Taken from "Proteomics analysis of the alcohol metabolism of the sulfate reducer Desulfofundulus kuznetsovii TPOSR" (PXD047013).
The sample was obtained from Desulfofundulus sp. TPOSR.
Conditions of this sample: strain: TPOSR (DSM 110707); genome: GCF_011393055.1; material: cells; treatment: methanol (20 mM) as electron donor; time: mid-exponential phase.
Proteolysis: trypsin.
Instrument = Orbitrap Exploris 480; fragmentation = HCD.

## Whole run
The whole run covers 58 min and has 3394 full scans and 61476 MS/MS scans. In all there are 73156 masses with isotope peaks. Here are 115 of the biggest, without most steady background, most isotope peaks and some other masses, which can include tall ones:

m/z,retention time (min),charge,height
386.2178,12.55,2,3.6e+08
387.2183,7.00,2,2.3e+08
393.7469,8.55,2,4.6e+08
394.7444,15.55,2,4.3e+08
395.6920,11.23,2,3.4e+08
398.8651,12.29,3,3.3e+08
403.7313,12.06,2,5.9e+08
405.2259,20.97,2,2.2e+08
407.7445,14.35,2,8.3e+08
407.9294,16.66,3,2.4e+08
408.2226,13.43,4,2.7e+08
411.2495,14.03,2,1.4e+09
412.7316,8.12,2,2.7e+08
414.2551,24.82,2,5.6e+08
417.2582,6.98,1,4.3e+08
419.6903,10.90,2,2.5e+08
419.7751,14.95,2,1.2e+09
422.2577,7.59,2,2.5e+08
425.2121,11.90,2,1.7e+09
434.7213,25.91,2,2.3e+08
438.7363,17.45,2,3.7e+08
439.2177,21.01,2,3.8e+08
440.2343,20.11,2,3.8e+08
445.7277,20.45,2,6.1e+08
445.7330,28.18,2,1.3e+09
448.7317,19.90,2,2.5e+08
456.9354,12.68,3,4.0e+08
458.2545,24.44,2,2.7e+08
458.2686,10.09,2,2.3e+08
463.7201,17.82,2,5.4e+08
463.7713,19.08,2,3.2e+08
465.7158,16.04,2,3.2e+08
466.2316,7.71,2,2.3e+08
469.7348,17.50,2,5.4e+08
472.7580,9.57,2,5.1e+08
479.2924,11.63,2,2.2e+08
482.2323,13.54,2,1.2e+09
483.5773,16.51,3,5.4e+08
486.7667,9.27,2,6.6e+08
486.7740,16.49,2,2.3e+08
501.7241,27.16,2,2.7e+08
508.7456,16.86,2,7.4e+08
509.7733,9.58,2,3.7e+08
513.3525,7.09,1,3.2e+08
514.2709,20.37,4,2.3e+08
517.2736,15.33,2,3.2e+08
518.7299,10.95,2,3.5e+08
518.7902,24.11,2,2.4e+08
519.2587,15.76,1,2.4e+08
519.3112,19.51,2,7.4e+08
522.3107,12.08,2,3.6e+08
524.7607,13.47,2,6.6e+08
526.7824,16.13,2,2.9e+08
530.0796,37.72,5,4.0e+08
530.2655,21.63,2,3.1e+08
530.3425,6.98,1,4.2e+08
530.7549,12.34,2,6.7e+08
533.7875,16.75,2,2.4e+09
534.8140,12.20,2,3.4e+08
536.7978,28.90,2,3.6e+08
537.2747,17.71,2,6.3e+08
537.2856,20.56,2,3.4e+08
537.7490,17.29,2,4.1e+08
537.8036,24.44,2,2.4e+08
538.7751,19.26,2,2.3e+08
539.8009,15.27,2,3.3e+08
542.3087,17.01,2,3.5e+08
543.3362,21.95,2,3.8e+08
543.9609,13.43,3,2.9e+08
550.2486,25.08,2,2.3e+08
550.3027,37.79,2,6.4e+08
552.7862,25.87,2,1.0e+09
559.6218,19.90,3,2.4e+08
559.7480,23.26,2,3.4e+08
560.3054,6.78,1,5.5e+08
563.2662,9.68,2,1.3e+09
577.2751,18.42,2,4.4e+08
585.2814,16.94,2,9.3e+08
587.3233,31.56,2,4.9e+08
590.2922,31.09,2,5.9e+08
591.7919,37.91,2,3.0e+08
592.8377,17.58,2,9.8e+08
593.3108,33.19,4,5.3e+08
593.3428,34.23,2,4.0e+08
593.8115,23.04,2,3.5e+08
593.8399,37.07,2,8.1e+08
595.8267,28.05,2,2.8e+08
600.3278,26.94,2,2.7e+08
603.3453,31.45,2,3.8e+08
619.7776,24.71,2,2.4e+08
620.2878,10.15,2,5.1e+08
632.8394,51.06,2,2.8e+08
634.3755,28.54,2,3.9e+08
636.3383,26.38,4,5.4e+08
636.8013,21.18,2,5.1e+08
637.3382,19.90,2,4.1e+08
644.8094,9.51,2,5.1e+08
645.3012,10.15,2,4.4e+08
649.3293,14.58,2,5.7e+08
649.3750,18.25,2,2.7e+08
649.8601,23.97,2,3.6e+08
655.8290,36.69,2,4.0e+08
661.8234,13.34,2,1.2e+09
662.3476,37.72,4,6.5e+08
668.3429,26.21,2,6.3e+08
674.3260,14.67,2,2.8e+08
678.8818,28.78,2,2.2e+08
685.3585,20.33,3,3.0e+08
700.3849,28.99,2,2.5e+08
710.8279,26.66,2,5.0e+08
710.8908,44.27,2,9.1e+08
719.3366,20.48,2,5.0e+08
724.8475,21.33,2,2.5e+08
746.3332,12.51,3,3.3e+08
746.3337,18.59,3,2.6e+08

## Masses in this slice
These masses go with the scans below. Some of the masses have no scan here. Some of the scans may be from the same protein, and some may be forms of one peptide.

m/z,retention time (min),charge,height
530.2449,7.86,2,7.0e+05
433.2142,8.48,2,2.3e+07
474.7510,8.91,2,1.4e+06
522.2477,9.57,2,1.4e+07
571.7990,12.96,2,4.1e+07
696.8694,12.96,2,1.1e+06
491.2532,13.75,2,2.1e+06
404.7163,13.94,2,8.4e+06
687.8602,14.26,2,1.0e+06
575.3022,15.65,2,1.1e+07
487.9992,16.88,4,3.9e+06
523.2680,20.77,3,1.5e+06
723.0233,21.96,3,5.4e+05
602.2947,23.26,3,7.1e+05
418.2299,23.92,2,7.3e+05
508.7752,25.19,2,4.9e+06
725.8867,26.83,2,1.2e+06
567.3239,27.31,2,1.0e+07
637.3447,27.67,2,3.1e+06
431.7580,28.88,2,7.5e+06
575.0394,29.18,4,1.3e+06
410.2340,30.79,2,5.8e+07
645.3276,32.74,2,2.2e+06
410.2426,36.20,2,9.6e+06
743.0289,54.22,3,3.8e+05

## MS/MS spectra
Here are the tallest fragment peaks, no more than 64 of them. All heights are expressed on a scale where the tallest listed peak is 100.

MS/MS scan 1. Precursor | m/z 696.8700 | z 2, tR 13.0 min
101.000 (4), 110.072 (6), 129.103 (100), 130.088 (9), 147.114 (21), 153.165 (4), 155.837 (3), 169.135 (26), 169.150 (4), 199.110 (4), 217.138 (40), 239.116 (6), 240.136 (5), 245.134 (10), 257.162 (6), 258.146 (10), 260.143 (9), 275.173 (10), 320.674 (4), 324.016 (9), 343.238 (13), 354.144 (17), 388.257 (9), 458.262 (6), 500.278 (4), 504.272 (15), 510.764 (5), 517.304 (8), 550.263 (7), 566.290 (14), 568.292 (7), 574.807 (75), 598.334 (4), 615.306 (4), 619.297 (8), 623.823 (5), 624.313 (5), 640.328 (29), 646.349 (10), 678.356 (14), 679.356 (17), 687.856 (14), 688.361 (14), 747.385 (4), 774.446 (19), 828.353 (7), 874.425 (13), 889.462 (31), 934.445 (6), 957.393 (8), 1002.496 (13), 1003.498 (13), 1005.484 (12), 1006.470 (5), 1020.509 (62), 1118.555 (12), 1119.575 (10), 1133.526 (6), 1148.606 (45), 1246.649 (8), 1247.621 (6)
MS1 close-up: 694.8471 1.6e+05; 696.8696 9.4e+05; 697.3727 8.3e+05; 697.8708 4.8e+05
Interpretation: LMKMDKEELQK
Confidence in the match: 0.99
Explained peaks:
m/z 129.103: y1-H2O
m/z 574.807: y9++
m/z 1020.509: y8
m/z 1148.606: y9
m/z 217.138: a2
m/z 889.462: y7
m/z 640.328: y10++
m/z 147.114: y1
m/z 774.446: y6
m/z 504.272: b4
m/z 566.290: y9-NH3++
m/z 688.361: precursor-NH3++
m/z 687.856: precursor-H2O++
m/z 1003.498: y8-NH3
m/z 1002.496: y8-H2O
m/z 1118.555: b9
m/z 1005.484: b8
m/z 245.134: b2
m/z 258.146: y2-NH3
m/z 275.173: y2
m/z 646.349: y5
m/z 260.143: MK internal
m/z 130.088: y1-NH3
m/z 388.257: y3
m/z 619.297: b5
m/z 517.304: y4
m/z 1246.649: b10
m/z 257.162: y2-H2O
m/z 623.823: b10++
m/z 510.764: y8++
m/z 615.306: b10-NH3++
m/z 747.385: b6
m/z 500.278: y4-NH3

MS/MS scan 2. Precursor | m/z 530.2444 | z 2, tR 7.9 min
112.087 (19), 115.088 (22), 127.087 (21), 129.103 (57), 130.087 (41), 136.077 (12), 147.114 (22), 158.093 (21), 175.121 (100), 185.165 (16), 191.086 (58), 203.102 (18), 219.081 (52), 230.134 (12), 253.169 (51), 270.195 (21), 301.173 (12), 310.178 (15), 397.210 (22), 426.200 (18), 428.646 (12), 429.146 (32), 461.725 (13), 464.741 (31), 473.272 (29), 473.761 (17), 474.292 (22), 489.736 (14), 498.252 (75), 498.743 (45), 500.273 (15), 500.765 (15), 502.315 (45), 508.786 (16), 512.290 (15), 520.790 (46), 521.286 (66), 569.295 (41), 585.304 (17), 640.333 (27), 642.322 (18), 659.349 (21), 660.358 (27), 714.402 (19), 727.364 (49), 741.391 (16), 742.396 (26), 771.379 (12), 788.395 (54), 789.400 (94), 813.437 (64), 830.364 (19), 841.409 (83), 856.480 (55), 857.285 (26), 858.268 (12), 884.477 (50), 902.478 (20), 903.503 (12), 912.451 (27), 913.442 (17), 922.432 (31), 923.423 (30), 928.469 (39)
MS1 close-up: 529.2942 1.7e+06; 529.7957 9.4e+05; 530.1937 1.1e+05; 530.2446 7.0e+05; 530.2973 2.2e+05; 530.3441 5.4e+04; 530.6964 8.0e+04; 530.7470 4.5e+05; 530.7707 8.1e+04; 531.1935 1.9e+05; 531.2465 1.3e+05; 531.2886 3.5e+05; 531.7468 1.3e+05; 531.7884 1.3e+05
Interpretation: M(+15.99)ANSAATSYK
Confidence in the match: 0.99
Explained peaks:
m/z 841.409: y8
m/z 191.086: a2
m/z 129.103: y1-H2O
m/z 219.081: b2
m/z 727.364: y7
m/z 569.295: y5
m/z 130.087: y1-NH3
m/z 640.333: y6
m/z 912.451: y9
m/z 397.210: y3
m/z 147.114: y1
m/z 310.178: y2
m/z 136.077: immonium Y

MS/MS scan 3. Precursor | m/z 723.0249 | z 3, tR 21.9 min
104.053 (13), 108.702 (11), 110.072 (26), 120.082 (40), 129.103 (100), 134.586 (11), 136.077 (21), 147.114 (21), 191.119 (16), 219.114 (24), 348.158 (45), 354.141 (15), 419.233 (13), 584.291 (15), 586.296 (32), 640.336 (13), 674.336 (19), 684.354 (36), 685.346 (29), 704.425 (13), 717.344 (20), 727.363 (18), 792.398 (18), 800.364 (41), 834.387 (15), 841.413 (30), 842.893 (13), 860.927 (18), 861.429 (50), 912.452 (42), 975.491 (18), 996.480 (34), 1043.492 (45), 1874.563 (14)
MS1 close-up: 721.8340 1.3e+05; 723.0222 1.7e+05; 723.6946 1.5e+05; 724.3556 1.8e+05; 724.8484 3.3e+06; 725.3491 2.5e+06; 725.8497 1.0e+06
Against scan 2, this peptide measures about 1107.58 Da heavier. The peaks in common include that scan's y1, y6, y7, y8 and y9.
Interpretation: FAEVHTDPVKMANSAATSYK
Confidence in the match: 0.99
Explained peaks:
m/z 129.103: y1-H2O
m/z 1043.492: y10
m/z 348.158: b3
m/z 912.452: y9
m/z 800.364: b7
m/z 120.082: immonium F
m/z 684.354: y13++
m/z 996.480: b9
m/z 586.296: y11++
m/z 841.413: y8
m/z 110.072: immonium H
m/z 219.114: b2
m/z 136.077: immonium Y
m/z 147.114: y1
m/z 717.344: precursor-NH3+++
m/z 792.398: y15++
m/z 860.927: y16++
m/z 727.363: y7
m/z 191.119: a2
m/z 584.291: b5
m/z 354.141: HTD internal
m/z 104.053: immonium M
m/z 640.336: y6

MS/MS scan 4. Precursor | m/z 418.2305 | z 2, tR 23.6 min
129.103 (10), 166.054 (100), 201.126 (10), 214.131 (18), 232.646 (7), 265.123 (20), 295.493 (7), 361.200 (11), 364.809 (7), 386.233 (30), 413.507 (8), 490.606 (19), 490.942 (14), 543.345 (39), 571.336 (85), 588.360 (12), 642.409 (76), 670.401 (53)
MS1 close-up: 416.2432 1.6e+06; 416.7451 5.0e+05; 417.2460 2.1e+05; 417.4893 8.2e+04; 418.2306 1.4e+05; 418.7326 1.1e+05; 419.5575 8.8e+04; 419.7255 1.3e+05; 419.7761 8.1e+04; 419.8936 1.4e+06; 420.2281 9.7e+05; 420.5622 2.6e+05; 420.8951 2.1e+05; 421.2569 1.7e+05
Interpretation: GRFPLVM(+15.99)
Confidence in the match: 0.98
Explained peaks:
m/z 166.054: y1
m/z 571.336: b5
m/z 642.409: a6
m/z 670.401: b6
m/z 543.345: a5
m/z 386.233: precursor-CH4SO++
m/z 265.123: y2
m/z 214.131: b2
m/z 361.200: b3
m/z 201.126: y2-CH4SO

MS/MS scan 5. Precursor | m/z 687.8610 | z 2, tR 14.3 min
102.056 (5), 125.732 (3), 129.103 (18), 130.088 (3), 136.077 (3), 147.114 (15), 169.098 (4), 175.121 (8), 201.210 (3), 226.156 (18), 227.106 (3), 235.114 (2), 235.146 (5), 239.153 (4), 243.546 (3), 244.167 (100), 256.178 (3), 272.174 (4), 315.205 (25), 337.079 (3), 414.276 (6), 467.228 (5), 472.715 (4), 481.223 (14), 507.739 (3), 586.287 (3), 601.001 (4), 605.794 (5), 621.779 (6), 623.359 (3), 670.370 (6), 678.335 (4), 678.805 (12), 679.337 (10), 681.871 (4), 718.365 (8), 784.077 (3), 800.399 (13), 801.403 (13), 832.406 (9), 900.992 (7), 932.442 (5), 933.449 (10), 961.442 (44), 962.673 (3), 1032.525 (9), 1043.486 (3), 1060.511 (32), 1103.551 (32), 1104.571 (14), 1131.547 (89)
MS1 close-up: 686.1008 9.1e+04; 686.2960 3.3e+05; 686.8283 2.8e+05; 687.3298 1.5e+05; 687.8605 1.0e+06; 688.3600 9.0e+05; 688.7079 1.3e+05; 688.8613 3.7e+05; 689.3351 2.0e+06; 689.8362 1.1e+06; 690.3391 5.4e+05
Interpretation: VRDFAENEVAPK
Confidence in the match: 0.99
Explained peaks:
m/z 244.167: y2
m/z 1131.547: b10
m/z 961.442: b8
m/z 1103.551: a10
m/z 1060.511: b9
m/z 315.205: y3
m/z 129.103: y1-H2O
m/z 226.156: y2-H2O
m/z 147.114: y1
m/z 481.223: b8++
m/z 933.449: a8
m/z 679.337: precursor-NH3++
m/z 832.406: b7
m/z 718.365: b6
m/z 414.276: y4
m/z 605.794: b11-H2O++
m/z 102.056: immonium E
m/z 472.715: b8-NH3++
m/z 169.098: AP internal
m/z 239.153: b2-NH3
m/z 256.178: b2
m/z 1043.486: b9-NH3
m/z 130.088: y1-NH3

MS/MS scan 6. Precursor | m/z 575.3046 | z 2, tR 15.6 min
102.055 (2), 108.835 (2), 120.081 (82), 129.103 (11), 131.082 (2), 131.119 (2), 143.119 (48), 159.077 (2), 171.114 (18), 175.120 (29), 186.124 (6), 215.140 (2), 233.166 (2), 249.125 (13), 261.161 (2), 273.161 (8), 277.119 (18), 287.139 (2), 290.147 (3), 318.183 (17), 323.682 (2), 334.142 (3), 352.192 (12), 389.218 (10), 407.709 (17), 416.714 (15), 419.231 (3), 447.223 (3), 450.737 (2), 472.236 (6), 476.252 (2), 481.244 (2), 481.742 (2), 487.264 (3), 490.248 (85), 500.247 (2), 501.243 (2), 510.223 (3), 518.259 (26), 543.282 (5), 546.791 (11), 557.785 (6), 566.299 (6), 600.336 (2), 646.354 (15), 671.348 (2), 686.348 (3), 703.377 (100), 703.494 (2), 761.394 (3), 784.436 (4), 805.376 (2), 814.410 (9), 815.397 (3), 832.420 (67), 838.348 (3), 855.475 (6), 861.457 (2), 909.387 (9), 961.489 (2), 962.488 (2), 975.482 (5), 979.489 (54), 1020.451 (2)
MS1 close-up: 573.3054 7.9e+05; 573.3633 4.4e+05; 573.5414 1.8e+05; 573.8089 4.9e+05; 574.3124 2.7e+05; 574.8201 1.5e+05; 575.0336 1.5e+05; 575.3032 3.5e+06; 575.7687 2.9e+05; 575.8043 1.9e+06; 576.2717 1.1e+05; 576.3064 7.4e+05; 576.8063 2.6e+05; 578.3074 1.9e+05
Interpretation: GLFEGKEVDR
Confidence in the match: 0.99
Explained peaks:
m/z 703.377: y6
m/z 490.248: y8++
m/z 120.081: immonium F
m/z 832.420: y7
m/z 979.489: y8
m/z 143.119: a2
m/z 175.120: y1
m/z 518.259: y4
m/z 171.114: b2
m/z 277.119: FE internal
m/z 407.709: y7-H2O++
m/z 318.183: b3
m/z 646.354: y5
m/z 416.714: y7++
m/z 249.125: FE-CO internal
m/z 352.192: y6++
m/z 546.791: y9++
m/z 389.218: y3
m/z 814.410: y7-H2O
m/z 186.124: GK internal
m/z 566.299: precursor-H2O++
m/z 975.482: b9
m/z 290.147: y2
m/z 686.348: y6-NH3
m/z 419.231: a4
m/z 334.142: FEG internal
m/z 447.223: b4
m/z 815.397: y7-NH3
m/z 761.394: b7
m/z 102.055: immonium E
m/z 323.682: y5++
m/z 233.166: LF-CO internal
m/z 481.742: y8-H2O++ isotope
m/z 261.161: LF internal
m/z 481.244: y8-H2O++
m/z 500.247: y4-H2O

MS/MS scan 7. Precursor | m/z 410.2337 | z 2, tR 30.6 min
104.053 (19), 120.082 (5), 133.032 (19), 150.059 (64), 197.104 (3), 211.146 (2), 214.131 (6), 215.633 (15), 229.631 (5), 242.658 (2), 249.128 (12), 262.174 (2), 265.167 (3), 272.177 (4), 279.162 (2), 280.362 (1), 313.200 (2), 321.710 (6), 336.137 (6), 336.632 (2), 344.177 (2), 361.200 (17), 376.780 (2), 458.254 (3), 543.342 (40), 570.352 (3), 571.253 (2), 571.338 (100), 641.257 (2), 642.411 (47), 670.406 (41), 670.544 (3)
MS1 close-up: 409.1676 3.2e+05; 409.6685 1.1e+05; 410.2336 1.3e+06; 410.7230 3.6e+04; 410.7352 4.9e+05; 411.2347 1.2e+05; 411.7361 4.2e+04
Compared with scan 4, this peptide measures about 15.99 Da lighter. The peaks in common include that scan's b2, b3, b5 and b6. Shifted by that mass: that scan's y1 to 150.059, y2 to 249.128.
Interpretation: GRFPLVM
Confidence in the match: 0.98
Explained peaks:
m/z 571.338: b5
m/z 150.059: y1
m/z 642.411: a6
m/z 670.406: b6
m/z 543.342: a5
m/z 104.053: immonium M
m/z 361.200: b3
m/z 249.128: y2
m/z 214.131: b2
m/z 120.082: immonium F
m/z 229.631: b4++
m/z 197.104: b2-NH3
m/z 458.254: b4
m/z 344.177: b3-NH3
m/z 211.146: PL internal

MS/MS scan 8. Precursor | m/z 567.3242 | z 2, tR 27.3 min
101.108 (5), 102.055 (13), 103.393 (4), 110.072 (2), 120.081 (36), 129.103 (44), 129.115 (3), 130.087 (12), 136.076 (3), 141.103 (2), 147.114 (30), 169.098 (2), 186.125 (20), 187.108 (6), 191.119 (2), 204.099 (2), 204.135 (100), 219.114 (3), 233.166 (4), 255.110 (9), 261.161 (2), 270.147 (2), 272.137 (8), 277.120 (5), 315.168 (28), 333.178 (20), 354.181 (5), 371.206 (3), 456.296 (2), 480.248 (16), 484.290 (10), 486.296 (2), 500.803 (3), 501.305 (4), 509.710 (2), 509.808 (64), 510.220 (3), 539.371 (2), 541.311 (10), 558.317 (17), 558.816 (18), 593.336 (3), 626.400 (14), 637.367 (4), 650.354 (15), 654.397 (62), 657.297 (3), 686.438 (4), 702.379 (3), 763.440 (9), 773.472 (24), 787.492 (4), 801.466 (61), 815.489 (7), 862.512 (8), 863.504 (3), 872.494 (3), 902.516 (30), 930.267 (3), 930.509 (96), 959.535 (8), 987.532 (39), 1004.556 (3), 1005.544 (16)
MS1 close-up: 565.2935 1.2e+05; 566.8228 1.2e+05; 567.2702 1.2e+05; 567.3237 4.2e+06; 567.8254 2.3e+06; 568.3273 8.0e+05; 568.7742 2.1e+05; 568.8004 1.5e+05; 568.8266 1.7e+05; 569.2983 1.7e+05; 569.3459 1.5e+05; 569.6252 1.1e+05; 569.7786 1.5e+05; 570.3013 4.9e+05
Interpretation: DRVLGLFEGK
Confidence in the match: 0.99
Explained peaks:
m/z 204.135: y2
m/z 930.509: b8
m/z 509.808: y9++
m/z 654.397: b6
m/z 801.466: b7
m/z 129.103: y1-H2O
m/z 987.532: b9
m/z 120.081: immonium F
m/z 147.114: y1
m/z 902.516: a8
m/z 315.168: y3-H2O
m/z 773.472: a7
m/z 333.178: y3
m/z 186.125: y2-H2O
m/z 558.816: precursor-H2O++ isotope
m/z 558.317: precursor-H2O++
m/z 480.248: y4
m/z 650.354: y6
m/z 626.400: a6
m/z 102.055: immonium E
m/z 130.087: y1-NH3
m/z 541.311: b5
m/z 484.290: b4
m/z 763.440: y7
m/z 255.110: b2-NH3
m/z 862.512: y8
m/z 959.535: a9
m/z 272.137: b2
m/z 187.108: y2-NH3
m/z 277.120: FE internal
m/z 101.108: immonium K
m/z 354.181: b3-NH3
m/z 233.166: LF-CO internal
m/z 637.367: b6-NH3
m/z 501.305: y9-H2O++ isotope
m/z 593.336: y5
m/z 500.803: y9-H2O++
m/z 371.206: b3
m/z 129.115: immonium R
m/z 261.161: LF internal
m/z 456.296: a4

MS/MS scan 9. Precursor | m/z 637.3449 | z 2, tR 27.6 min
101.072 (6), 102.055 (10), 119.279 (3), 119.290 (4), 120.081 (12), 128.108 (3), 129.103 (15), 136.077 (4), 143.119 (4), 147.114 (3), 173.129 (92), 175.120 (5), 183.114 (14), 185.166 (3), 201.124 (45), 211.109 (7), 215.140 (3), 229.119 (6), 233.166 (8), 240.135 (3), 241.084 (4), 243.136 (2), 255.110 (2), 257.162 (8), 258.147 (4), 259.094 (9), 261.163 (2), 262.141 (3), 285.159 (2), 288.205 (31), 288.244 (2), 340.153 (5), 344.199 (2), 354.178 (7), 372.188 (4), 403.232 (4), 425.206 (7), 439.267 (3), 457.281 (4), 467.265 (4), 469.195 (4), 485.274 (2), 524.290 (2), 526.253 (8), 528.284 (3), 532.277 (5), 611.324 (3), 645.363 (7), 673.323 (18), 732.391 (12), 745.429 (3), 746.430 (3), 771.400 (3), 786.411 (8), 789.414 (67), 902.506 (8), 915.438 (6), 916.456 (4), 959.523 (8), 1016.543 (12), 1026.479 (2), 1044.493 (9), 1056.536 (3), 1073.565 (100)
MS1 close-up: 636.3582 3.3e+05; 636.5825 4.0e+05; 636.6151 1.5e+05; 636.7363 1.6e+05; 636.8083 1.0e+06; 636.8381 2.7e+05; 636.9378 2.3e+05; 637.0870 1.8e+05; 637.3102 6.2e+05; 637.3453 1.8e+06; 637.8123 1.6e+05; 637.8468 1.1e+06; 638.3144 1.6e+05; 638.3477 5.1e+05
Interpretation: TVGGGIGSLEDIR
Confidence in the match: 0.99
Explained peaks:
m/z 1073.565: y11
m/z 173.129: a2
m/z 789.414: y7
m/z 201.124: b2
m/z 288.205: y2
m/z 183.114: b2-H2O
m/z 732.391: y6
m/z 1016.543: y10
m/z 102.055: immonium E
m/z 902.506: y8
m/z 959.523: y9
m/z 354.178: b5-H2O
m/z 645.363: y5
m/z 229.119: DI internal
m/z 175.120: y1
m/z 532.277: y4
m/z 372.188: b5
m/z 457.281: a6
m/z 258.147: b3
m/z 403.232: y3
m/z 467.265: b6-H2O
m/z 528.284: y11-H2O++
m/z 611.324: b8-H2O
m/z 771.400: y7-H2O
m/z 215.140: LE-CO internal
m/z 1056.536: y11-NH3
m/z 240.135: b3-H2O
m/z 243.136: LE internal
m/z 285.159: GGGI internal
m/z 485.274: b6
m/z 524.290: b7-H2O

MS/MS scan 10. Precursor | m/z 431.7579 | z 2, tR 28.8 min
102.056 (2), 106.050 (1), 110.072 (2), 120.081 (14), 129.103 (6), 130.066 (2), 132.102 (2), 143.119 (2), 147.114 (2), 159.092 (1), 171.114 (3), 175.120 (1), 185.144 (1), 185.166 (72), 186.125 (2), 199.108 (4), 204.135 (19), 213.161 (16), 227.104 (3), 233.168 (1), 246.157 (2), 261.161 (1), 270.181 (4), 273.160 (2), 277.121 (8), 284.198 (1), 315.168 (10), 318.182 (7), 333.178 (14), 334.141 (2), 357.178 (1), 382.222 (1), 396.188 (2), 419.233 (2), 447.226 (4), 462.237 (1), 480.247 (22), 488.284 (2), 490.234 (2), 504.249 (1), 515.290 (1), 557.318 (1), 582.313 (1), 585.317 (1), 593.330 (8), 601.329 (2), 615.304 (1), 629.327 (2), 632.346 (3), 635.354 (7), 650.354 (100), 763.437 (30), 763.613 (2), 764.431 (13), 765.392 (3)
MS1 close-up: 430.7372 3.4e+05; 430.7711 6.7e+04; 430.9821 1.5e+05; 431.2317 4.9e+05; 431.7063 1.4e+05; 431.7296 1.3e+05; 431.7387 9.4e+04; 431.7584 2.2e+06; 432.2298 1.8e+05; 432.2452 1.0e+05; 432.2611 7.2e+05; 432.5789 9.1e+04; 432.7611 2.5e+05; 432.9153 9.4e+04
Relative to scan 8, this peptide measures about 271.13 Da lighter. The peaks in common include that scan's y1, y2, y3, y4, y5, y6 and y7. Moved by the same mass: scan 8's b4 to 213.161 (b2 here), b5 to 270.181 (b3 here).
Interpretation: VLGLFEGK
Confidence in the match: 0.99
Explained peaks:
m/z 650.354: y6
m/z 185.166: a2
m/z 763.437: y7
m/z 480.247: y4
m/z 204.135: y2
m/z 213.161: b2
m/z 333.178: y3
m/z 120.081: immonium F
m/z 315.168: y3-H2O
m/z 593.330: y5
m/z 277.121: FE internal
m/z 318.182: GLF internal
m/z 129.103: y1-H2O
m/z 270.181: b3
m/z 447.226: GLFE internal
m/z 171.114: LG internal
m/z 632.346: y6-H2O
m/z 334.141: FEG internal
m/z 147.114: y1
m/z 186.125: y2-H2O
m/z 102.056: immonium E
m/z 143.119: LG-CO internal
m/z 462.237: y4-H2O
m/z 382.222: y7++
m/z 261.161: LF internal
m/z 284.198: LGL internal

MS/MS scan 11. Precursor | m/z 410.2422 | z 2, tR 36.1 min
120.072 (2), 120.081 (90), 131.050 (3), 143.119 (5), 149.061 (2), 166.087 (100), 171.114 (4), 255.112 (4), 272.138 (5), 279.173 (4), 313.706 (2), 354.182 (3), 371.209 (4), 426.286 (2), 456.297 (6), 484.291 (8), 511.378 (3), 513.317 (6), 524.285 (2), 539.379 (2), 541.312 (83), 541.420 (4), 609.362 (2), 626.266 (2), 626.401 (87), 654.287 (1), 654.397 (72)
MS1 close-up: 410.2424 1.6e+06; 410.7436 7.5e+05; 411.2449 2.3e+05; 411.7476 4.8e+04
Compared with scan 8, the neutral mass is about 314.16 Da lighter. Recurring here: scan 8's b2, b3, b4, b5 and b6. Shifted by that mass: that scan's y4 to 166.087 (y1 here), y5 to 279.173 (y2 here).
Interpretation: DRVLGLF
Confidence in the match: 0.98
Explained peaks:
m/z 166.087: y1
m/z 120.081: immonium F
m/z 626.401: a6
m/z 541.312: b5
m/z 654.397: b6
m/z 484.291: b4
m/z 513.317: a5
m/z 456.297: a4
m/z 143.119: LG-CO internal
m/z 272.138: b2
m/z 255.112: b2-NH3
m/z 279.173: y2
m/z 171.114: LG internal
m/z 371.209: b3
m/z 354.182: b3-NH3
m/z 524.285: b5-NH3
m/z 426.286: RVLG internal

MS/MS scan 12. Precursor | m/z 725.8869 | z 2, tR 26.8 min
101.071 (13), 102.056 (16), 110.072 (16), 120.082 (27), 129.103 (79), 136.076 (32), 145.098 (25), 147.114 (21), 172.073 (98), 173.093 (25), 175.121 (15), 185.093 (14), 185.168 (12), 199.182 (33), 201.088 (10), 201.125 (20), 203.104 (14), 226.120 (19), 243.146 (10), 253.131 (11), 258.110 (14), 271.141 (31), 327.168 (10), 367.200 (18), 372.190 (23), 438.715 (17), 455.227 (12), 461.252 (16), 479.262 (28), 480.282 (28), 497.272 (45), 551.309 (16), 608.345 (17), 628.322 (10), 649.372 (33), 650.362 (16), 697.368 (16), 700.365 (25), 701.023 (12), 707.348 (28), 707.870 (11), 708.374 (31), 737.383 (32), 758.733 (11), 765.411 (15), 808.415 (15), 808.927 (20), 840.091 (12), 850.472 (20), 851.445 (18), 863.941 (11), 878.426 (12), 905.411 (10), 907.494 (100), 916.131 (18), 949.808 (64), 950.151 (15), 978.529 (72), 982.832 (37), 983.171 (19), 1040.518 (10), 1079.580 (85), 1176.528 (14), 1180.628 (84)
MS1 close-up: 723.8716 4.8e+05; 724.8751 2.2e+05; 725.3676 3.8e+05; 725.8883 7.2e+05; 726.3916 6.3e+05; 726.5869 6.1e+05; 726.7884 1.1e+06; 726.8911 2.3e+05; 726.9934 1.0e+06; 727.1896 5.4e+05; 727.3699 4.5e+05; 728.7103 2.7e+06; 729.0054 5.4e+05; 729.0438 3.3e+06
Interpretation: GNVTTAGLEQLGYK
Confidence in the match: 0.99
Explained peaks:
m/z 907.494: y8
m/z 172.073: b2
m/z 1079.580: y10
m/z 1180.628: y11
m/z 129.103: y1-H2O
m/z 978.529: y9
m/z 136.076: immonium Y
m/z 737.383: y6
m/z 271.141: b3
m/z 480.282: y4
m/z 145.098: TA-CO internal
m/z 173.093: TA internal
m/z 372.190: b4
m/z 147.114: y1
m/z 850.472: y7
m/z 201.125: VT internal
m/z 367.200: y3
m/z 608.345: y5
m/z 102.056: immonium E
m/z 697.368: y13++
m/z 203.104: TT internal
m/z 258.110: EQ internal
m/z 185.093: TT-H2O internal
m/z 101.071: immonium Q
m/z 455.227: b5-H2O
m/z 253.131: b3-H2O
m/z 243.146: a3

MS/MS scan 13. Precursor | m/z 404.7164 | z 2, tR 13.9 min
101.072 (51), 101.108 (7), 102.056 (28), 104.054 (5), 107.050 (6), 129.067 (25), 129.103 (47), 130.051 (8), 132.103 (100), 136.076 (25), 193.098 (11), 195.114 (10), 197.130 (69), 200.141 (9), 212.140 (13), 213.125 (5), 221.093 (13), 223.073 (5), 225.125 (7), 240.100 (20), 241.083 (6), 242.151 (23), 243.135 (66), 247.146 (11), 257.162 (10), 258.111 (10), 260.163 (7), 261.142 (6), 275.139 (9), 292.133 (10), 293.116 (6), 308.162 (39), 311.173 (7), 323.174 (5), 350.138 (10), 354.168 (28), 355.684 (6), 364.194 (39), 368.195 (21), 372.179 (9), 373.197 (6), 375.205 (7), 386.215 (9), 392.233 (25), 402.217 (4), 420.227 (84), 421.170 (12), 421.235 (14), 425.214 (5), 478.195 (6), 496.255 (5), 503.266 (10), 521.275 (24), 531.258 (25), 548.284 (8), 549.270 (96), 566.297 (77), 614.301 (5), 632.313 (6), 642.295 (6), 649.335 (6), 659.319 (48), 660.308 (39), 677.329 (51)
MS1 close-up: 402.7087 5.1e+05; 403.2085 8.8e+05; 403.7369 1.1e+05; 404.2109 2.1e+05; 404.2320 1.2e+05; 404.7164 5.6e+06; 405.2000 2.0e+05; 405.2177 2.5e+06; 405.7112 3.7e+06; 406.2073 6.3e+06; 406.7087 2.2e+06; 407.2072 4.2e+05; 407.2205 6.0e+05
Interpretation: KAGYEQI
Confidence in the match: 0.95
Explained peaks:
m/z 132.103: y1
m/z 549.270: b5
m/z 420.227: b4
m/z 243.135: y2-NH3
m/z 101.072: immonium Q
m/z 677.329: b6
m/z 659.319: b6-H2O
m/z 660.308: b6-NH3
m/z 102.056: immonium E
m/z 531.258: b5-H2O
m/z 392.233: a4
m/z 136.076: immonium Y
m/z 129.067: AG internal
m/z 521.275: a5
m/z 242.151: y2-H2O
m/z 240.100: EQ-H2O internal
m/z 221.093: GY internal
m/z 193.098: GY-CO internal
m/z 257.162: b3
m/z 258.111: EQ internal
m/z 350.138: GYE internal
m/z 292.133: AGY internal
m/z 275.139: b5++
m/z 200.141: b2
m/z 372.179: y3-NH3
m/z 260.163: y2
m/z 101.108: a1
m/z 649.335: a6
m/z 478.195: GYEQ internal
m/z 293.116: YE internal
m/z 402.217: b4-H2O

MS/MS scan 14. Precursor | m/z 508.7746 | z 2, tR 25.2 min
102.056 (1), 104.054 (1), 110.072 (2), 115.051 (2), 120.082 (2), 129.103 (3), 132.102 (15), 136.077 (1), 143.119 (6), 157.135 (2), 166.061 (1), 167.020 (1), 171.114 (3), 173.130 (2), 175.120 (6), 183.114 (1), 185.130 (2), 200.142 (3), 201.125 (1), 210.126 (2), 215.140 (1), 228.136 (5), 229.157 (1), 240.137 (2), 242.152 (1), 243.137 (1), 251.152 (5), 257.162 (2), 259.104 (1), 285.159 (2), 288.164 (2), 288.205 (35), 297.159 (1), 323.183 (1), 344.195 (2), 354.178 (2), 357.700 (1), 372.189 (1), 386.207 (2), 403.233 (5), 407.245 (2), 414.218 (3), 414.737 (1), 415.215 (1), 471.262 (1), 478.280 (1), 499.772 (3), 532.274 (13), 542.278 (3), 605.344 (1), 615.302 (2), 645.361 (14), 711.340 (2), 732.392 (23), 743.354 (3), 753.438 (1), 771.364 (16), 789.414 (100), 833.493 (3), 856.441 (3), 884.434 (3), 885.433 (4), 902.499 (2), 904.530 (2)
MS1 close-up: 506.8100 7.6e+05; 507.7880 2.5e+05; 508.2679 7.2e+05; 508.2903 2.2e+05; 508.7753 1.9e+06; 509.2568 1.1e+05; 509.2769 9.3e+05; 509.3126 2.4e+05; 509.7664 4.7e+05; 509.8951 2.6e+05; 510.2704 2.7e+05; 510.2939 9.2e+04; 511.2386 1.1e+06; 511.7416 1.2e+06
Relative to scan 9, the neutral mass is about 257.14 Da lighter. Recurring here: scan 9's y1, y2, y3, y4, y5, y6, y7 and y8. Shifted by that mass: scan 9's b5 to 115.051 (b2 here), b6 to 228.136 (b3 here).
Interpretation: GGIGSLEDIR
Confidence in the match: 0.99
Explained peaks:
m/z 789.414: y7
m/z 288.205: y2
m/z 732.392: y6
m/z 645.361: y5
m/z 532.274: y4
m/z 143.119: GI-CO internal
m/z 175.120: y1
m/z 403.233: y3
m/z 228.136: b3
m/z 171.114: GI internal
m/z 499.772: precursor-H2O++
m/z 200.142: a3
m/z 285.159: b4
m/z 344.195: a5
m/z 115.051: b2
m/z 354.178: b5-H2O
m/z 386.207: y3-NH3
m/z 257.162: a4
m/z 902.499: y8
m/z 711.340: b8-H2O
m/z 210.126: b3-H2O
m/z 173.130: SL-CO internal
m/z 183.114: SL-H2O internal
m/z 102.056: immonium E
m/z 201.125: SL internal
m/z 215.140: LE-CO internal
m/z 243.137: LE internal
m/z 323.183: y5++
m/z 372.189: b5
m/z 357.700: y6-H2O++
m/z 471.262: y9-H2O++

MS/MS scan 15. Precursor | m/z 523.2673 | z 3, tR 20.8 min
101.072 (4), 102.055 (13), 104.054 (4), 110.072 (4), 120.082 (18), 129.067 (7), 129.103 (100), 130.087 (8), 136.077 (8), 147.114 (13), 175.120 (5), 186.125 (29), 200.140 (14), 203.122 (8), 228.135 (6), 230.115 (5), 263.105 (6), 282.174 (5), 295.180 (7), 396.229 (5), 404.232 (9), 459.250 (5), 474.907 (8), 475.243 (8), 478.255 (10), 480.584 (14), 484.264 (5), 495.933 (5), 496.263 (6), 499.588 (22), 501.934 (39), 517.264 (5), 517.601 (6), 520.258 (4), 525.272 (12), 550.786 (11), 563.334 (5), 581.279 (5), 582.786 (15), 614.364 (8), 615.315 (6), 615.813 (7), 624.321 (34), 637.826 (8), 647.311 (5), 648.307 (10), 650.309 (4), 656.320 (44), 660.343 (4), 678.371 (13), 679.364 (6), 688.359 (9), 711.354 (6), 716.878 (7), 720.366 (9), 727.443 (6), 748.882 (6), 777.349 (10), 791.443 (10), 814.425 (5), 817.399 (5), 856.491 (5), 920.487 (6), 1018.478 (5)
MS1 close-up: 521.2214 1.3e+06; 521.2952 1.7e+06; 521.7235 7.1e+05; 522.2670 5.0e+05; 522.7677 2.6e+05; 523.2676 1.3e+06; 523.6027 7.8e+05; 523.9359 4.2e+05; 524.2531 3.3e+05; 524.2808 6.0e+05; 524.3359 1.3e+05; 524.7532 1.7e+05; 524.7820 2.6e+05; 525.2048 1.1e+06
Interpretation: AGKFDEELDRLM(+15.99)K
Confidence in the match: 0.99
Explained peaks:
m/z 129.103: y1-H2O
m/z 656.320: y10++
m/z 501.934: precursor-CH4SO+++
m/z 624.321: y10-CH4SO++
m/z 499.588: y12+++
m/z 120.082: immonium F
m/z 582.786: y9++
m/z 480.584: y11+++
m/z 102.055: immonium E
m/z 147.114: y1
m/z 678.371: y5
m/z 525.272: y8++
m/z 550.786: y9-CH4SO++
m/z 648.307: b6
m/z 777.349: b7
m/z 791.443: y6
m/z 720.366: y11++
m/z 404.232: b4
m/z 614.364: y5-CH4SO
m/z 130.087: y1-NH3
m/z 637.826: b11++
m/z 716.878: y12-CH4SO++
m/z 129.067: b2
m/z 748.882: y12++
m/z 920.487: y7
m/z 711.354: b12++
m/z 517.601: precursor-NH3+++
m/z 581.279: b10++
m/z 282.174: y4++
m/z 647.311: y10-H2O++
m/z 396.229: y6++
m/z 563.334: y4
m/z 856.491: y7-CH4SO
m/z 517.264: precursor-H2O+++
m/z 104.054: immonium M
m/z 660.343: y5-H2O
m/z 101.072: a2

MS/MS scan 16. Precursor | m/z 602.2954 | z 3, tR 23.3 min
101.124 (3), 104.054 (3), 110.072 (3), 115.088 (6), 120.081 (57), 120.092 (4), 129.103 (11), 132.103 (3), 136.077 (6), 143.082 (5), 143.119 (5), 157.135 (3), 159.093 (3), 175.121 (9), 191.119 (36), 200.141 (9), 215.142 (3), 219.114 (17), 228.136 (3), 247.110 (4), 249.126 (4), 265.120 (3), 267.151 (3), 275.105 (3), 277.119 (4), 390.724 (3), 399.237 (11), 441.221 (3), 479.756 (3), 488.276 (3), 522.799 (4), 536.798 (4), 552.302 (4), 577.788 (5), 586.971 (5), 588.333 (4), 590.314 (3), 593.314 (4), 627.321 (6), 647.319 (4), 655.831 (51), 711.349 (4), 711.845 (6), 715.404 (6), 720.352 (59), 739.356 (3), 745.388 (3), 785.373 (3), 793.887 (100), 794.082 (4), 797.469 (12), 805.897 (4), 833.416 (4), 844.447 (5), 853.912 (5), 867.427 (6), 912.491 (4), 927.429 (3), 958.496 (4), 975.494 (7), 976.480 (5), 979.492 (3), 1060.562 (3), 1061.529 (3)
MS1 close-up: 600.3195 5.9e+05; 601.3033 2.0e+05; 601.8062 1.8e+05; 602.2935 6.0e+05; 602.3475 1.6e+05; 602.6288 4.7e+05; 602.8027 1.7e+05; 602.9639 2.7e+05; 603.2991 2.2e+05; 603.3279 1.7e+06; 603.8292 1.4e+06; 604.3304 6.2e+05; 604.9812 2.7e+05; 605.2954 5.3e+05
Interpretation: AFFEGVARVEEEHER
Confidence in the match: 0.99
Explained peaks:
m/z 793.887: y13++
m/z 720.352: y12++
m/z 120.081: immonium F
m/z 655.831: y11++
m/z 191.119: a2
m/z 219.114: b2
m/z 175.121: y1
m/z 627.321: y10++
m/z 867.427: y14++
m/z 711.845: y12-NH3++
m/z 577.788: y9++
m/z 711.349: y12-H2O++
m/z 277.119: y4-NH3++
m/z 647.319: y11-NH3++
m/z 785.373: y13-NH3++
m/z 228.136: GVA internal
m/z 927.429: y7
m/z 441.221: y3
m/z 110.072: immonium H

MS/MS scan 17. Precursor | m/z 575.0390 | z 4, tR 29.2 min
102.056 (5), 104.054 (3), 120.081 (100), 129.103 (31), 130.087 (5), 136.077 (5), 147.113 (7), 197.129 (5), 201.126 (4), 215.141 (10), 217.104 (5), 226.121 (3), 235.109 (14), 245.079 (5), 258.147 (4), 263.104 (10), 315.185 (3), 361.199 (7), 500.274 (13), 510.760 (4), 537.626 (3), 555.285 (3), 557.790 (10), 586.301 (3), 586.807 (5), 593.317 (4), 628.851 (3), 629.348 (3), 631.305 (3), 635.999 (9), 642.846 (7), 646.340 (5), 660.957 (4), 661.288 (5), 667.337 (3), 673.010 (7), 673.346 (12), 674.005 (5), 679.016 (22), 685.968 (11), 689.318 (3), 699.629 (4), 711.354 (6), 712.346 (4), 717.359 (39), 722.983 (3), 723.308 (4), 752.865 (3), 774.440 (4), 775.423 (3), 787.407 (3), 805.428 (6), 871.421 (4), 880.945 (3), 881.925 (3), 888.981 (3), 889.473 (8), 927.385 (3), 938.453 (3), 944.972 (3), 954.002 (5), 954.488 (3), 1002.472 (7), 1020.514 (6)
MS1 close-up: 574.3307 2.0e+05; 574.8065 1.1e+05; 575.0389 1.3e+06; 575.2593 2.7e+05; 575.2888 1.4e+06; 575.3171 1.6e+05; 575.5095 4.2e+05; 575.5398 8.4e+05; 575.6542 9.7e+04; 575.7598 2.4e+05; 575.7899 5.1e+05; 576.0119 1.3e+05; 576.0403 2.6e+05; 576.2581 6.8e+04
Against scan 1, this peptide measures about 904.40 Da heavier. Recurring here: scan 1's y1, y5, y6, y7, y8 and y8++.
Interpretation: FDEELDRLMKMDKEELQK
Confidence in the match: 0.99
Explained peaks:
m/z 120.081: immonium F
m/z 717.359: y17+++
m/z 129.103: y1-H2O
m/z 679.016: y16+++
m/z 235.109: a2
m/z 500.274: y4-NH3
m/z 263.104: b2
m/z 635.999: y15+++
m/z 889.473: y7
m/z 147.113: y1
m/z 1020.514: y8
m/z 245.079: DE internal
m/z 130.087: y1-NH3
m/z 102.056: immonium E
m/z 646.340: y5
m/z 510.760: y8++
m/z 258.147: y2-NH3
m/z 774.440: y6
m/z 944.972: y15-NH3++
m/z 555.285: y13+++
m/z 881.925: b14-H2O++
m/z 888.981: y14++
m/z 104.054: immonium M

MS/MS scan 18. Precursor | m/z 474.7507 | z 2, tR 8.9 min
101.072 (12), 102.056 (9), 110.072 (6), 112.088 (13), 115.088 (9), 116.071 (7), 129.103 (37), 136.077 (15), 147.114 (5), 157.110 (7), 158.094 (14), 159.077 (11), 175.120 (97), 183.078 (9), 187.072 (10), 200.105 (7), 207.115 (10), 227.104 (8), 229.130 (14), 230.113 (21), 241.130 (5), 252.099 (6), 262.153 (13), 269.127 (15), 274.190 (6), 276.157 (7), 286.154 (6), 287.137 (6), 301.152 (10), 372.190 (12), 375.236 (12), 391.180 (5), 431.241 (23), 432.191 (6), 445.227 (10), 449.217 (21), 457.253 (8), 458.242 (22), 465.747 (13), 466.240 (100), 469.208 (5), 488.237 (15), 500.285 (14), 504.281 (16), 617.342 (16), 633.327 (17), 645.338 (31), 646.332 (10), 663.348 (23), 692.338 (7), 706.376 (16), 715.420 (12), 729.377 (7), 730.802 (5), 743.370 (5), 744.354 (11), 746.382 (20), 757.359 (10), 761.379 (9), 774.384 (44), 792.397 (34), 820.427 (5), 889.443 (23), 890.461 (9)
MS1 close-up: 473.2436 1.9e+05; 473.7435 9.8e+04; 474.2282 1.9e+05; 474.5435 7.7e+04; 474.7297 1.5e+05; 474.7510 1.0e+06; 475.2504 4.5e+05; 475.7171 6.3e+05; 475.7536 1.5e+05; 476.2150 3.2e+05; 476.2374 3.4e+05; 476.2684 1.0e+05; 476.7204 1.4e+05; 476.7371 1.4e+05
Interpretation: REYPVER
Confidence in the match: 0.98
Explained peaks:
m/z 466.240: precursor-NH3++
m/z 175.120: y1
m/z 774.384: b6
m/z 792.397: y6
m/z 645.338: b5
m/z 663.348: y5
m/z 449.217: b3
m/z 746.382: a6
m/z 617.342: a5
m/z 269.127: b2-NH3
m/z 136.077: immonium Y
m/z 500.285: y4
m/z 158.094: y1-NH3
m/z 465.747: precursor-H2O++
m/z 112.088: immonium R-NH3
m/z 757.359: b6-NH3
m/z 646.332: y5-NH3
m/z 102.056: immonium E
m/z 157.110: y1-H2O
m/z 286.154: b2
m/z 287.137: y2-NH3
m/z 432.191: b3-NH3

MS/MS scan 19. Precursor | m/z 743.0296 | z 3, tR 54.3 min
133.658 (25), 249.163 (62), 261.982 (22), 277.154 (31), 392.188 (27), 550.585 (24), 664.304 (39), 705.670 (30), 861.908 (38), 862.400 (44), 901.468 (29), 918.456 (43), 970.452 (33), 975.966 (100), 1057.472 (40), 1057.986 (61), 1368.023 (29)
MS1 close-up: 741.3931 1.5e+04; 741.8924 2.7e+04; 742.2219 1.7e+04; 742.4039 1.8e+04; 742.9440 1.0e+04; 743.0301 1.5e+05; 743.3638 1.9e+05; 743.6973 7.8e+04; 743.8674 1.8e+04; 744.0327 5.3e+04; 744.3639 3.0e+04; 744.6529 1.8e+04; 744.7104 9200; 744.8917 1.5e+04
Interpretation: unassigned

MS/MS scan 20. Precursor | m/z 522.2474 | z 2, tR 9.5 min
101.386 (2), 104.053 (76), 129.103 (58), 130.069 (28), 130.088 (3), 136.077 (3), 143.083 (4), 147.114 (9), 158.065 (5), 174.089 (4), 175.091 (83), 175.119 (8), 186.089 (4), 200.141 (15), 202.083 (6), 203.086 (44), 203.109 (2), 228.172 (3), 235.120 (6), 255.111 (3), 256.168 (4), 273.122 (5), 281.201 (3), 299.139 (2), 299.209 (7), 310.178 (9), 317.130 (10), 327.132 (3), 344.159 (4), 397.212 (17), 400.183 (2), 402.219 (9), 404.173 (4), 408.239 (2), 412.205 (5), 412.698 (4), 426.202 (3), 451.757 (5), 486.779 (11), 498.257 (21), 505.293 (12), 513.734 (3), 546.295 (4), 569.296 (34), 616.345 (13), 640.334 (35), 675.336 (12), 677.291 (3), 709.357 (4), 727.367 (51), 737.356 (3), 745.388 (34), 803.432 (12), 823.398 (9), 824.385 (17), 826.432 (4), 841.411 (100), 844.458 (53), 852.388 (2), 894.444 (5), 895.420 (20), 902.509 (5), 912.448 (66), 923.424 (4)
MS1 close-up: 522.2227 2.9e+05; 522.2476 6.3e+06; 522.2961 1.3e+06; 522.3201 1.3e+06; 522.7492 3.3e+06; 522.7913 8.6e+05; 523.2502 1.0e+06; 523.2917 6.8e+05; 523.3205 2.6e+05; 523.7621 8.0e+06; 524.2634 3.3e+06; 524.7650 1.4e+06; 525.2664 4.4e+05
Compared with scan 2, this peptide measures about 15.99 Da lighter. Recurring here: scan 2's y1, y2, y3, y5, y6, y7, y8 and y9. Moved by the same mass: scan 2's b2 to 203.086.
Interpretation: MANSAATSYK
Confidence in the match: 0.99
Explained peaks:
m/z 841.411: y8
m/z 175.091: a2
m/z 104.053: immonium M
m/z 912.448: y9
m/z 129.103: y1-H2O
m/z 727.367: y7
m/z 203.086: b2
m/z 640.334: y6
m/z 569.296: y5
m/z 498.257: y4
m/z 895.420: y9-NH3
m/z 824.385: y8-NH3
m/z 397.212: y3
m/z 317.130: b3
m/z 147.114: y1
m/z 823.398: y8-H2O
m/z 310.178: y2
m/z 202.083: NS internal
m/z 412.205: y8-H2O++
m/z 894.444: y9-H2O
m/z 273.122: ANS internal
m/z 709.357: y7-H2O
m/z 186.089: AN internal
m/z 344.159: ANSA internal
m/z 174.089: NS-CO internal
m/z 412.698: y8-NH3++
m/z 143.083: AA internal
m/z 255.111: ANS-H2O internal
m/z 513.734: precursor-NH3++
m/z 136.077: immonium Y
m/z 130.088: y1-NH3

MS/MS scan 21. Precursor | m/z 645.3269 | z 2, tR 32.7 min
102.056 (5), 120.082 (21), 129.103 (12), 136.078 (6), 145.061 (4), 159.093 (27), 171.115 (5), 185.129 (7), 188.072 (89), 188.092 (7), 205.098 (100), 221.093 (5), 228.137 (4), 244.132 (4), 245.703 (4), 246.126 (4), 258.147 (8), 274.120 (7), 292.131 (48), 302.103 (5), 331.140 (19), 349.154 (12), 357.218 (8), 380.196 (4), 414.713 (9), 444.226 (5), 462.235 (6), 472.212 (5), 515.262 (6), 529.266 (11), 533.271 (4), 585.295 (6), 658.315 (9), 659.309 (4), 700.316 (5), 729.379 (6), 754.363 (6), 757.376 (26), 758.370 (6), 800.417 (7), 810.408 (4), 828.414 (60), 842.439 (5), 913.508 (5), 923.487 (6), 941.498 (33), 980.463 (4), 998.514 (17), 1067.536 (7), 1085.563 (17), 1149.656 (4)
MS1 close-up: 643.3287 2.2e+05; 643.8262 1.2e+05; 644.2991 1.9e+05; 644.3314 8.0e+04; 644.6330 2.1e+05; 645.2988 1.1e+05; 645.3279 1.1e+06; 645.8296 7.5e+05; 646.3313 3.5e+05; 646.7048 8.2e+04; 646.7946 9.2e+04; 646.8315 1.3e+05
Interpretation: KDIGDEVAIGSW
Confidence in the match: 0.99
Explained peaks:
m/z 205.098: y1
m/z 828.414: b8
m/z 292.131: y2
m/z 941.498: b9
m/z 159.093: immonium W
m/z 757.376: b7
m/z 331.140: y3-H2O
m/z 998.514: b10
m/z 1085.563: b11
m/z 349.154: y3
m/z 529.266: b5
m/z 414.713: b8++
m/z 658.315: b6
m/z 357.218: b3
m/z 258.147: IGS internal
m/z 185.129: AI internal
m/z 274.120: y2-H2O
m/z 1067.536: b11-H2O
m/z 800.417: a8
m/z 462.235: y4
m/z 729.379: a7
m/z 923.487: b9-H2O
m/z 515.262: y5-H2O
m/z 102.056: immonium E
m/z 171.115: IG internal
m/z 913.508: a9
m/z 444.226: y4-H2O
m/z 810.408: b8-H2O
m/z 533.271: y5
m/z 244.132: b2
m/z 145.061: GS internal

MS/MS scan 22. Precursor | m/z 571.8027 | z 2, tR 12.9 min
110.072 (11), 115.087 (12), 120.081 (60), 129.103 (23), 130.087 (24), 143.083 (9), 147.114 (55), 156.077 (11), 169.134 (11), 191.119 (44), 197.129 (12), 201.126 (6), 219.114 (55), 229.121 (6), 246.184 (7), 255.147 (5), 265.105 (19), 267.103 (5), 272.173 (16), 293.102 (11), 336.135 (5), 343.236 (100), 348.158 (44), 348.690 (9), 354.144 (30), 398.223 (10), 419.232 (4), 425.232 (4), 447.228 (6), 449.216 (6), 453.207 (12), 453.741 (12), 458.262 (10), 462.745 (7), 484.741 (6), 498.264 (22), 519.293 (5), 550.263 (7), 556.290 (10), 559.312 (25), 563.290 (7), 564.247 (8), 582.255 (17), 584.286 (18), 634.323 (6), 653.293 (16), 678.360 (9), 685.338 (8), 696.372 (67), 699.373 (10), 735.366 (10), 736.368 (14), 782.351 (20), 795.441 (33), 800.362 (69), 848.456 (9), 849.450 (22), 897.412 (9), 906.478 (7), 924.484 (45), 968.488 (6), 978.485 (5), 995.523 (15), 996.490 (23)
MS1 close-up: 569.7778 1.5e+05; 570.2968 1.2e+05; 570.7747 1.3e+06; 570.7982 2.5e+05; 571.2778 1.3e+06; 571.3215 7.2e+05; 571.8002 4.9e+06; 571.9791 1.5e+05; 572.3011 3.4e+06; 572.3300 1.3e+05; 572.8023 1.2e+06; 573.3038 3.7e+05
Compared with scan 3, this peptide measures about 1024.46 Da lighter. The peaks in common include that scan's b2, b3, b5, b7, b9 and y1. Moved by the same mass, divided by the ion's charge: that scan's y16++ to 348.690 (y6++ here).
Interpretation: FAEVHTDPVK
Confidence in the match: 0.90
Explained peaks:
m/z 343.236: y3
m/z 800.362: b7
m/z 696.372: y6
m/z 120.081: immonium F
m/z 219.114: b2
m/z 147.114: y1
m/z 924.484: y8
m/z 348.158: b3
m/z 191.119: a2
m/z 795.441: y7
m/z 354.144: HTD internal
m/z 559.312: y5
m/z 130.087: y1-NH3
m/z 996.490: b9
m/z 129.103: y1-H2O
m/z 498.264: y9++
m/z 782.351: b7-H2O
m/z 584.286: b5
m/z 995.523: y9
m/z 197.129: PV internal
m/z 453.741: y8-H2O++
m/z 169.134: PV-CO internal
m/z 110.072: immonium H
m/z 398.223: y7++
m/z 458.262: y4
m/z 556.290: a5
m/z 348.690: y6++
m/z 897.412: b8
m/z 678.360: y6-H2O
m/z 685.338: b6
m/z 246.184: y2
m/z 462.745: y8++
m/z 563.290: precursor-NH3++
m/z 906.478: y8-H2O
m/z 968.488: a9
m/z 229.121: EV internal
m/z 449.216: b8++
m/z 201.126: EV-CO internal
m/z 447.228: b4
m/z 336.135: HTD-H2O internal
m/z 419.232: a4

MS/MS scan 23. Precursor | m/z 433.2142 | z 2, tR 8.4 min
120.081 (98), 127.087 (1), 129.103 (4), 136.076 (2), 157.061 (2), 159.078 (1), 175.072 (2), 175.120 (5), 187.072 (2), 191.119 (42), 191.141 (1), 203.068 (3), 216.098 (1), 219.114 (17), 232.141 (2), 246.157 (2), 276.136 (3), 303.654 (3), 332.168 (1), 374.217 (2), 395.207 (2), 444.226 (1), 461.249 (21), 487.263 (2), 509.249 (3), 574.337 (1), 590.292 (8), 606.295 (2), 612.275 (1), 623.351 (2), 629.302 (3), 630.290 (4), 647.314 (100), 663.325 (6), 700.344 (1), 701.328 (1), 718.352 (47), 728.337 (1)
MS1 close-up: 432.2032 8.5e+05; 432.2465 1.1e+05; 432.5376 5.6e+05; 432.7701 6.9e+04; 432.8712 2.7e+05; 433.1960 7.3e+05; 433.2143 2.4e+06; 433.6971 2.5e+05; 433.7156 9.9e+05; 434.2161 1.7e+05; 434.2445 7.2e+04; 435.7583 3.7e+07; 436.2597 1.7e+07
Interpretation: FAGESQAR
Confidence in the match: 0.99
Explained peaks:
m/z 647.314: y6
m/z 120.081: immonium F
m/z 718.352: y7
m/z 191.119: a2
m/z 461.249: y4
m/z 219.114: b2
m/z 590.292: y5
m/z 175.120: y1
m/z 630.290: y6-NH3
m/z 276.136: b3
m/z 629.302: y6-H2O
m/z 187.072: GE internal
m/z 246.157: y2
m/z 374.217: y3
m/z 216.098: SQ internal
m/z 159.078: GE-CO internal
m/z 701.328: y7-NH3
m/z 444.226: y4-NH3
m/z 700.344: y7-H2O

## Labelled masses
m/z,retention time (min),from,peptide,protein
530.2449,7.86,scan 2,M(+15.99)ANSAATSYK,[methyl-Co(III) methanol-specific corrinoid protein]:coenzyme M methyltransferase (A0A1M6HX35)
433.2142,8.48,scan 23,FAGESQAR,Rubrerythrin (A0A1M6LTK3)
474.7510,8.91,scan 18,REYPVER,Acyl-CoA dehydrogenase (A0A1M6LLM1)
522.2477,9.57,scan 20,MANSAATSYK,[methyl-Co(III) methanol-specific corrinoid protein]:coenzyme M methyltransferase (A0A1M6HX35)
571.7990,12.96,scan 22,FAEVHTDPVK,[methyl-Co(III) methanol-specific corrinoid protein]:coenzyme M methyltransferase (A0A1M6HX35)
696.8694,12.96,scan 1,LMKMDKEELQK,2Fe-2S iron-sulfur cluster binding domain-containing protein (A0A1M6L940)
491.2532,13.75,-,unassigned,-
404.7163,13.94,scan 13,KAGYEQI,Rubrerythrin (A0A1M6LTK3)
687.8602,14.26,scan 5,VRDFAENEVAPK,Acyl-CoA dehydrogenase (A0A1M6LLM1)
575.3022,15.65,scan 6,GLFEGKEVDR,[methyl-Co(III) methanol-specific corrinoid protein]:coenzyme M methyltransferase (A0A1M6HX35)
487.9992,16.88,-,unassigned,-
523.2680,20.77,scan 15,AGKFDEELDRLM(+15.99)K,2Fe-2S iron-sulfur cluster binding domain-containing protein (A0A1M6L940)
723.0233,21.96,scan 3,FAEVHTDPVKMANSAATSYK,[methyl-Co(III) methanol-specific corrinoid protein]:coenzyme M methyltransferase (A0A1M6HX35)
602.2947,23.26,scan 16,AFFEGVARVEEEHER,Rubrerythrin (A0A1M6LTK3)
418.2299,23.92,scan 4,GRFPLVM(+15.99),[methyl-Co(III) methanol-specific corrinoid protein]:coenzyme M methyltransferase (A0A1M6HX35)
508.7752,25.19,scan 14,GGIGSLEDIR,hisF
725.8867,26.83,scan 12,GNVTTAGLEQLGYK,[methyl-Co(III) methanol-specific corrinoid protein]:coenzyme M methyltransferase (A0A1M6HX35)
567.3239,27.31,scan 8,DRVLGLFEGK,[methyl-Co(III) methanol-specific corrinoid protein]:coenzyme M methyltransferase (A0A1M6HX35)
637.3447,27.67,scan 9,TVGGGIGSLEDIR,hisF
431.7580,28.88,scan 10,VLGLFEGK,[methyl-Co(III) methanol-specific corrinoid protein]:coenzyme M methyltransferase (A0A1M6HX35)
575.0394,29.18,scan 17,FDEELDRLMKMDKEELQK,2Fe-2S iron-sulfur cluster binding domain-containing protein (A0A1M6L940)
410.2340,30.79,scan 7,GRFPLVM,[methyl-Co(III) methanol-specific corrinoid protein]:coenzyme M methyltransferase (A0A1M6HX35)
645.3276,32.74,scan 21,KDIGDEVAIGSW,[methyl-Co(III) methanol-specific corrinoid protein]:coenzyme M methyltransferase (A0A1M6HX35)
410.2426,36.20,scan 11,DRVLGLF,[methyl-Co(III) methanol-specific corrinoid protein]:coenzyme M methyltransferase (A0A1M6HX35)
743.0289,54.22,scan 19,unassigned,-

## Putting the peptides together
- Scans 1, 15 and 17: 3 peptides of 2Fe-2S iron-sulfur cluster binding domain-containing protein (SAMN02745219_03088, A0A1M6L940, Desulfofundulus thermosubterraneus). These scans cover residues 198-218 of its 227 residues.
- Scans 2, 3, 4, 6, 7, 8, 10, 11, 12, 20, 21 and 22: 10 peptides of [methyl-Co(III) methanol-specific corrinoid protein]:coenzyme M methyltransferase (SAMN02745219_02139, A0A1M6HX35, Desulfofundulus thermosubterraneus). These scans cover residues 7-20, 28-61, 123-129 and 137-148 of its 350 residues.
- Scans 5 and 18: 2 peptides of Acyl-CoA dehydrogenase (SAMN02745219_03186, A0A1M6LLM1, Desulfofundulus thermosubterraneus). These scans cover residues 16-27 and 347-353 of its 381 residues.
- Scans 9 and 14: 2 peptides of Imidazole glycerol phosphate synthase subunit HisF (hisF, A0A1M6IUI9, Desulfofundulus thermosubterraneus). These scans cover residues 78-90 of its 254 residues.
- Scans 13, 16 and 23: 3 peptides of Rubrerythrin (SAMN02745219_03239, A0A1M6LTK3, Desulfofundulus thermosubterraneus). These scans cover residues 17-24, 36-42 and 106-120 of its 178 residues.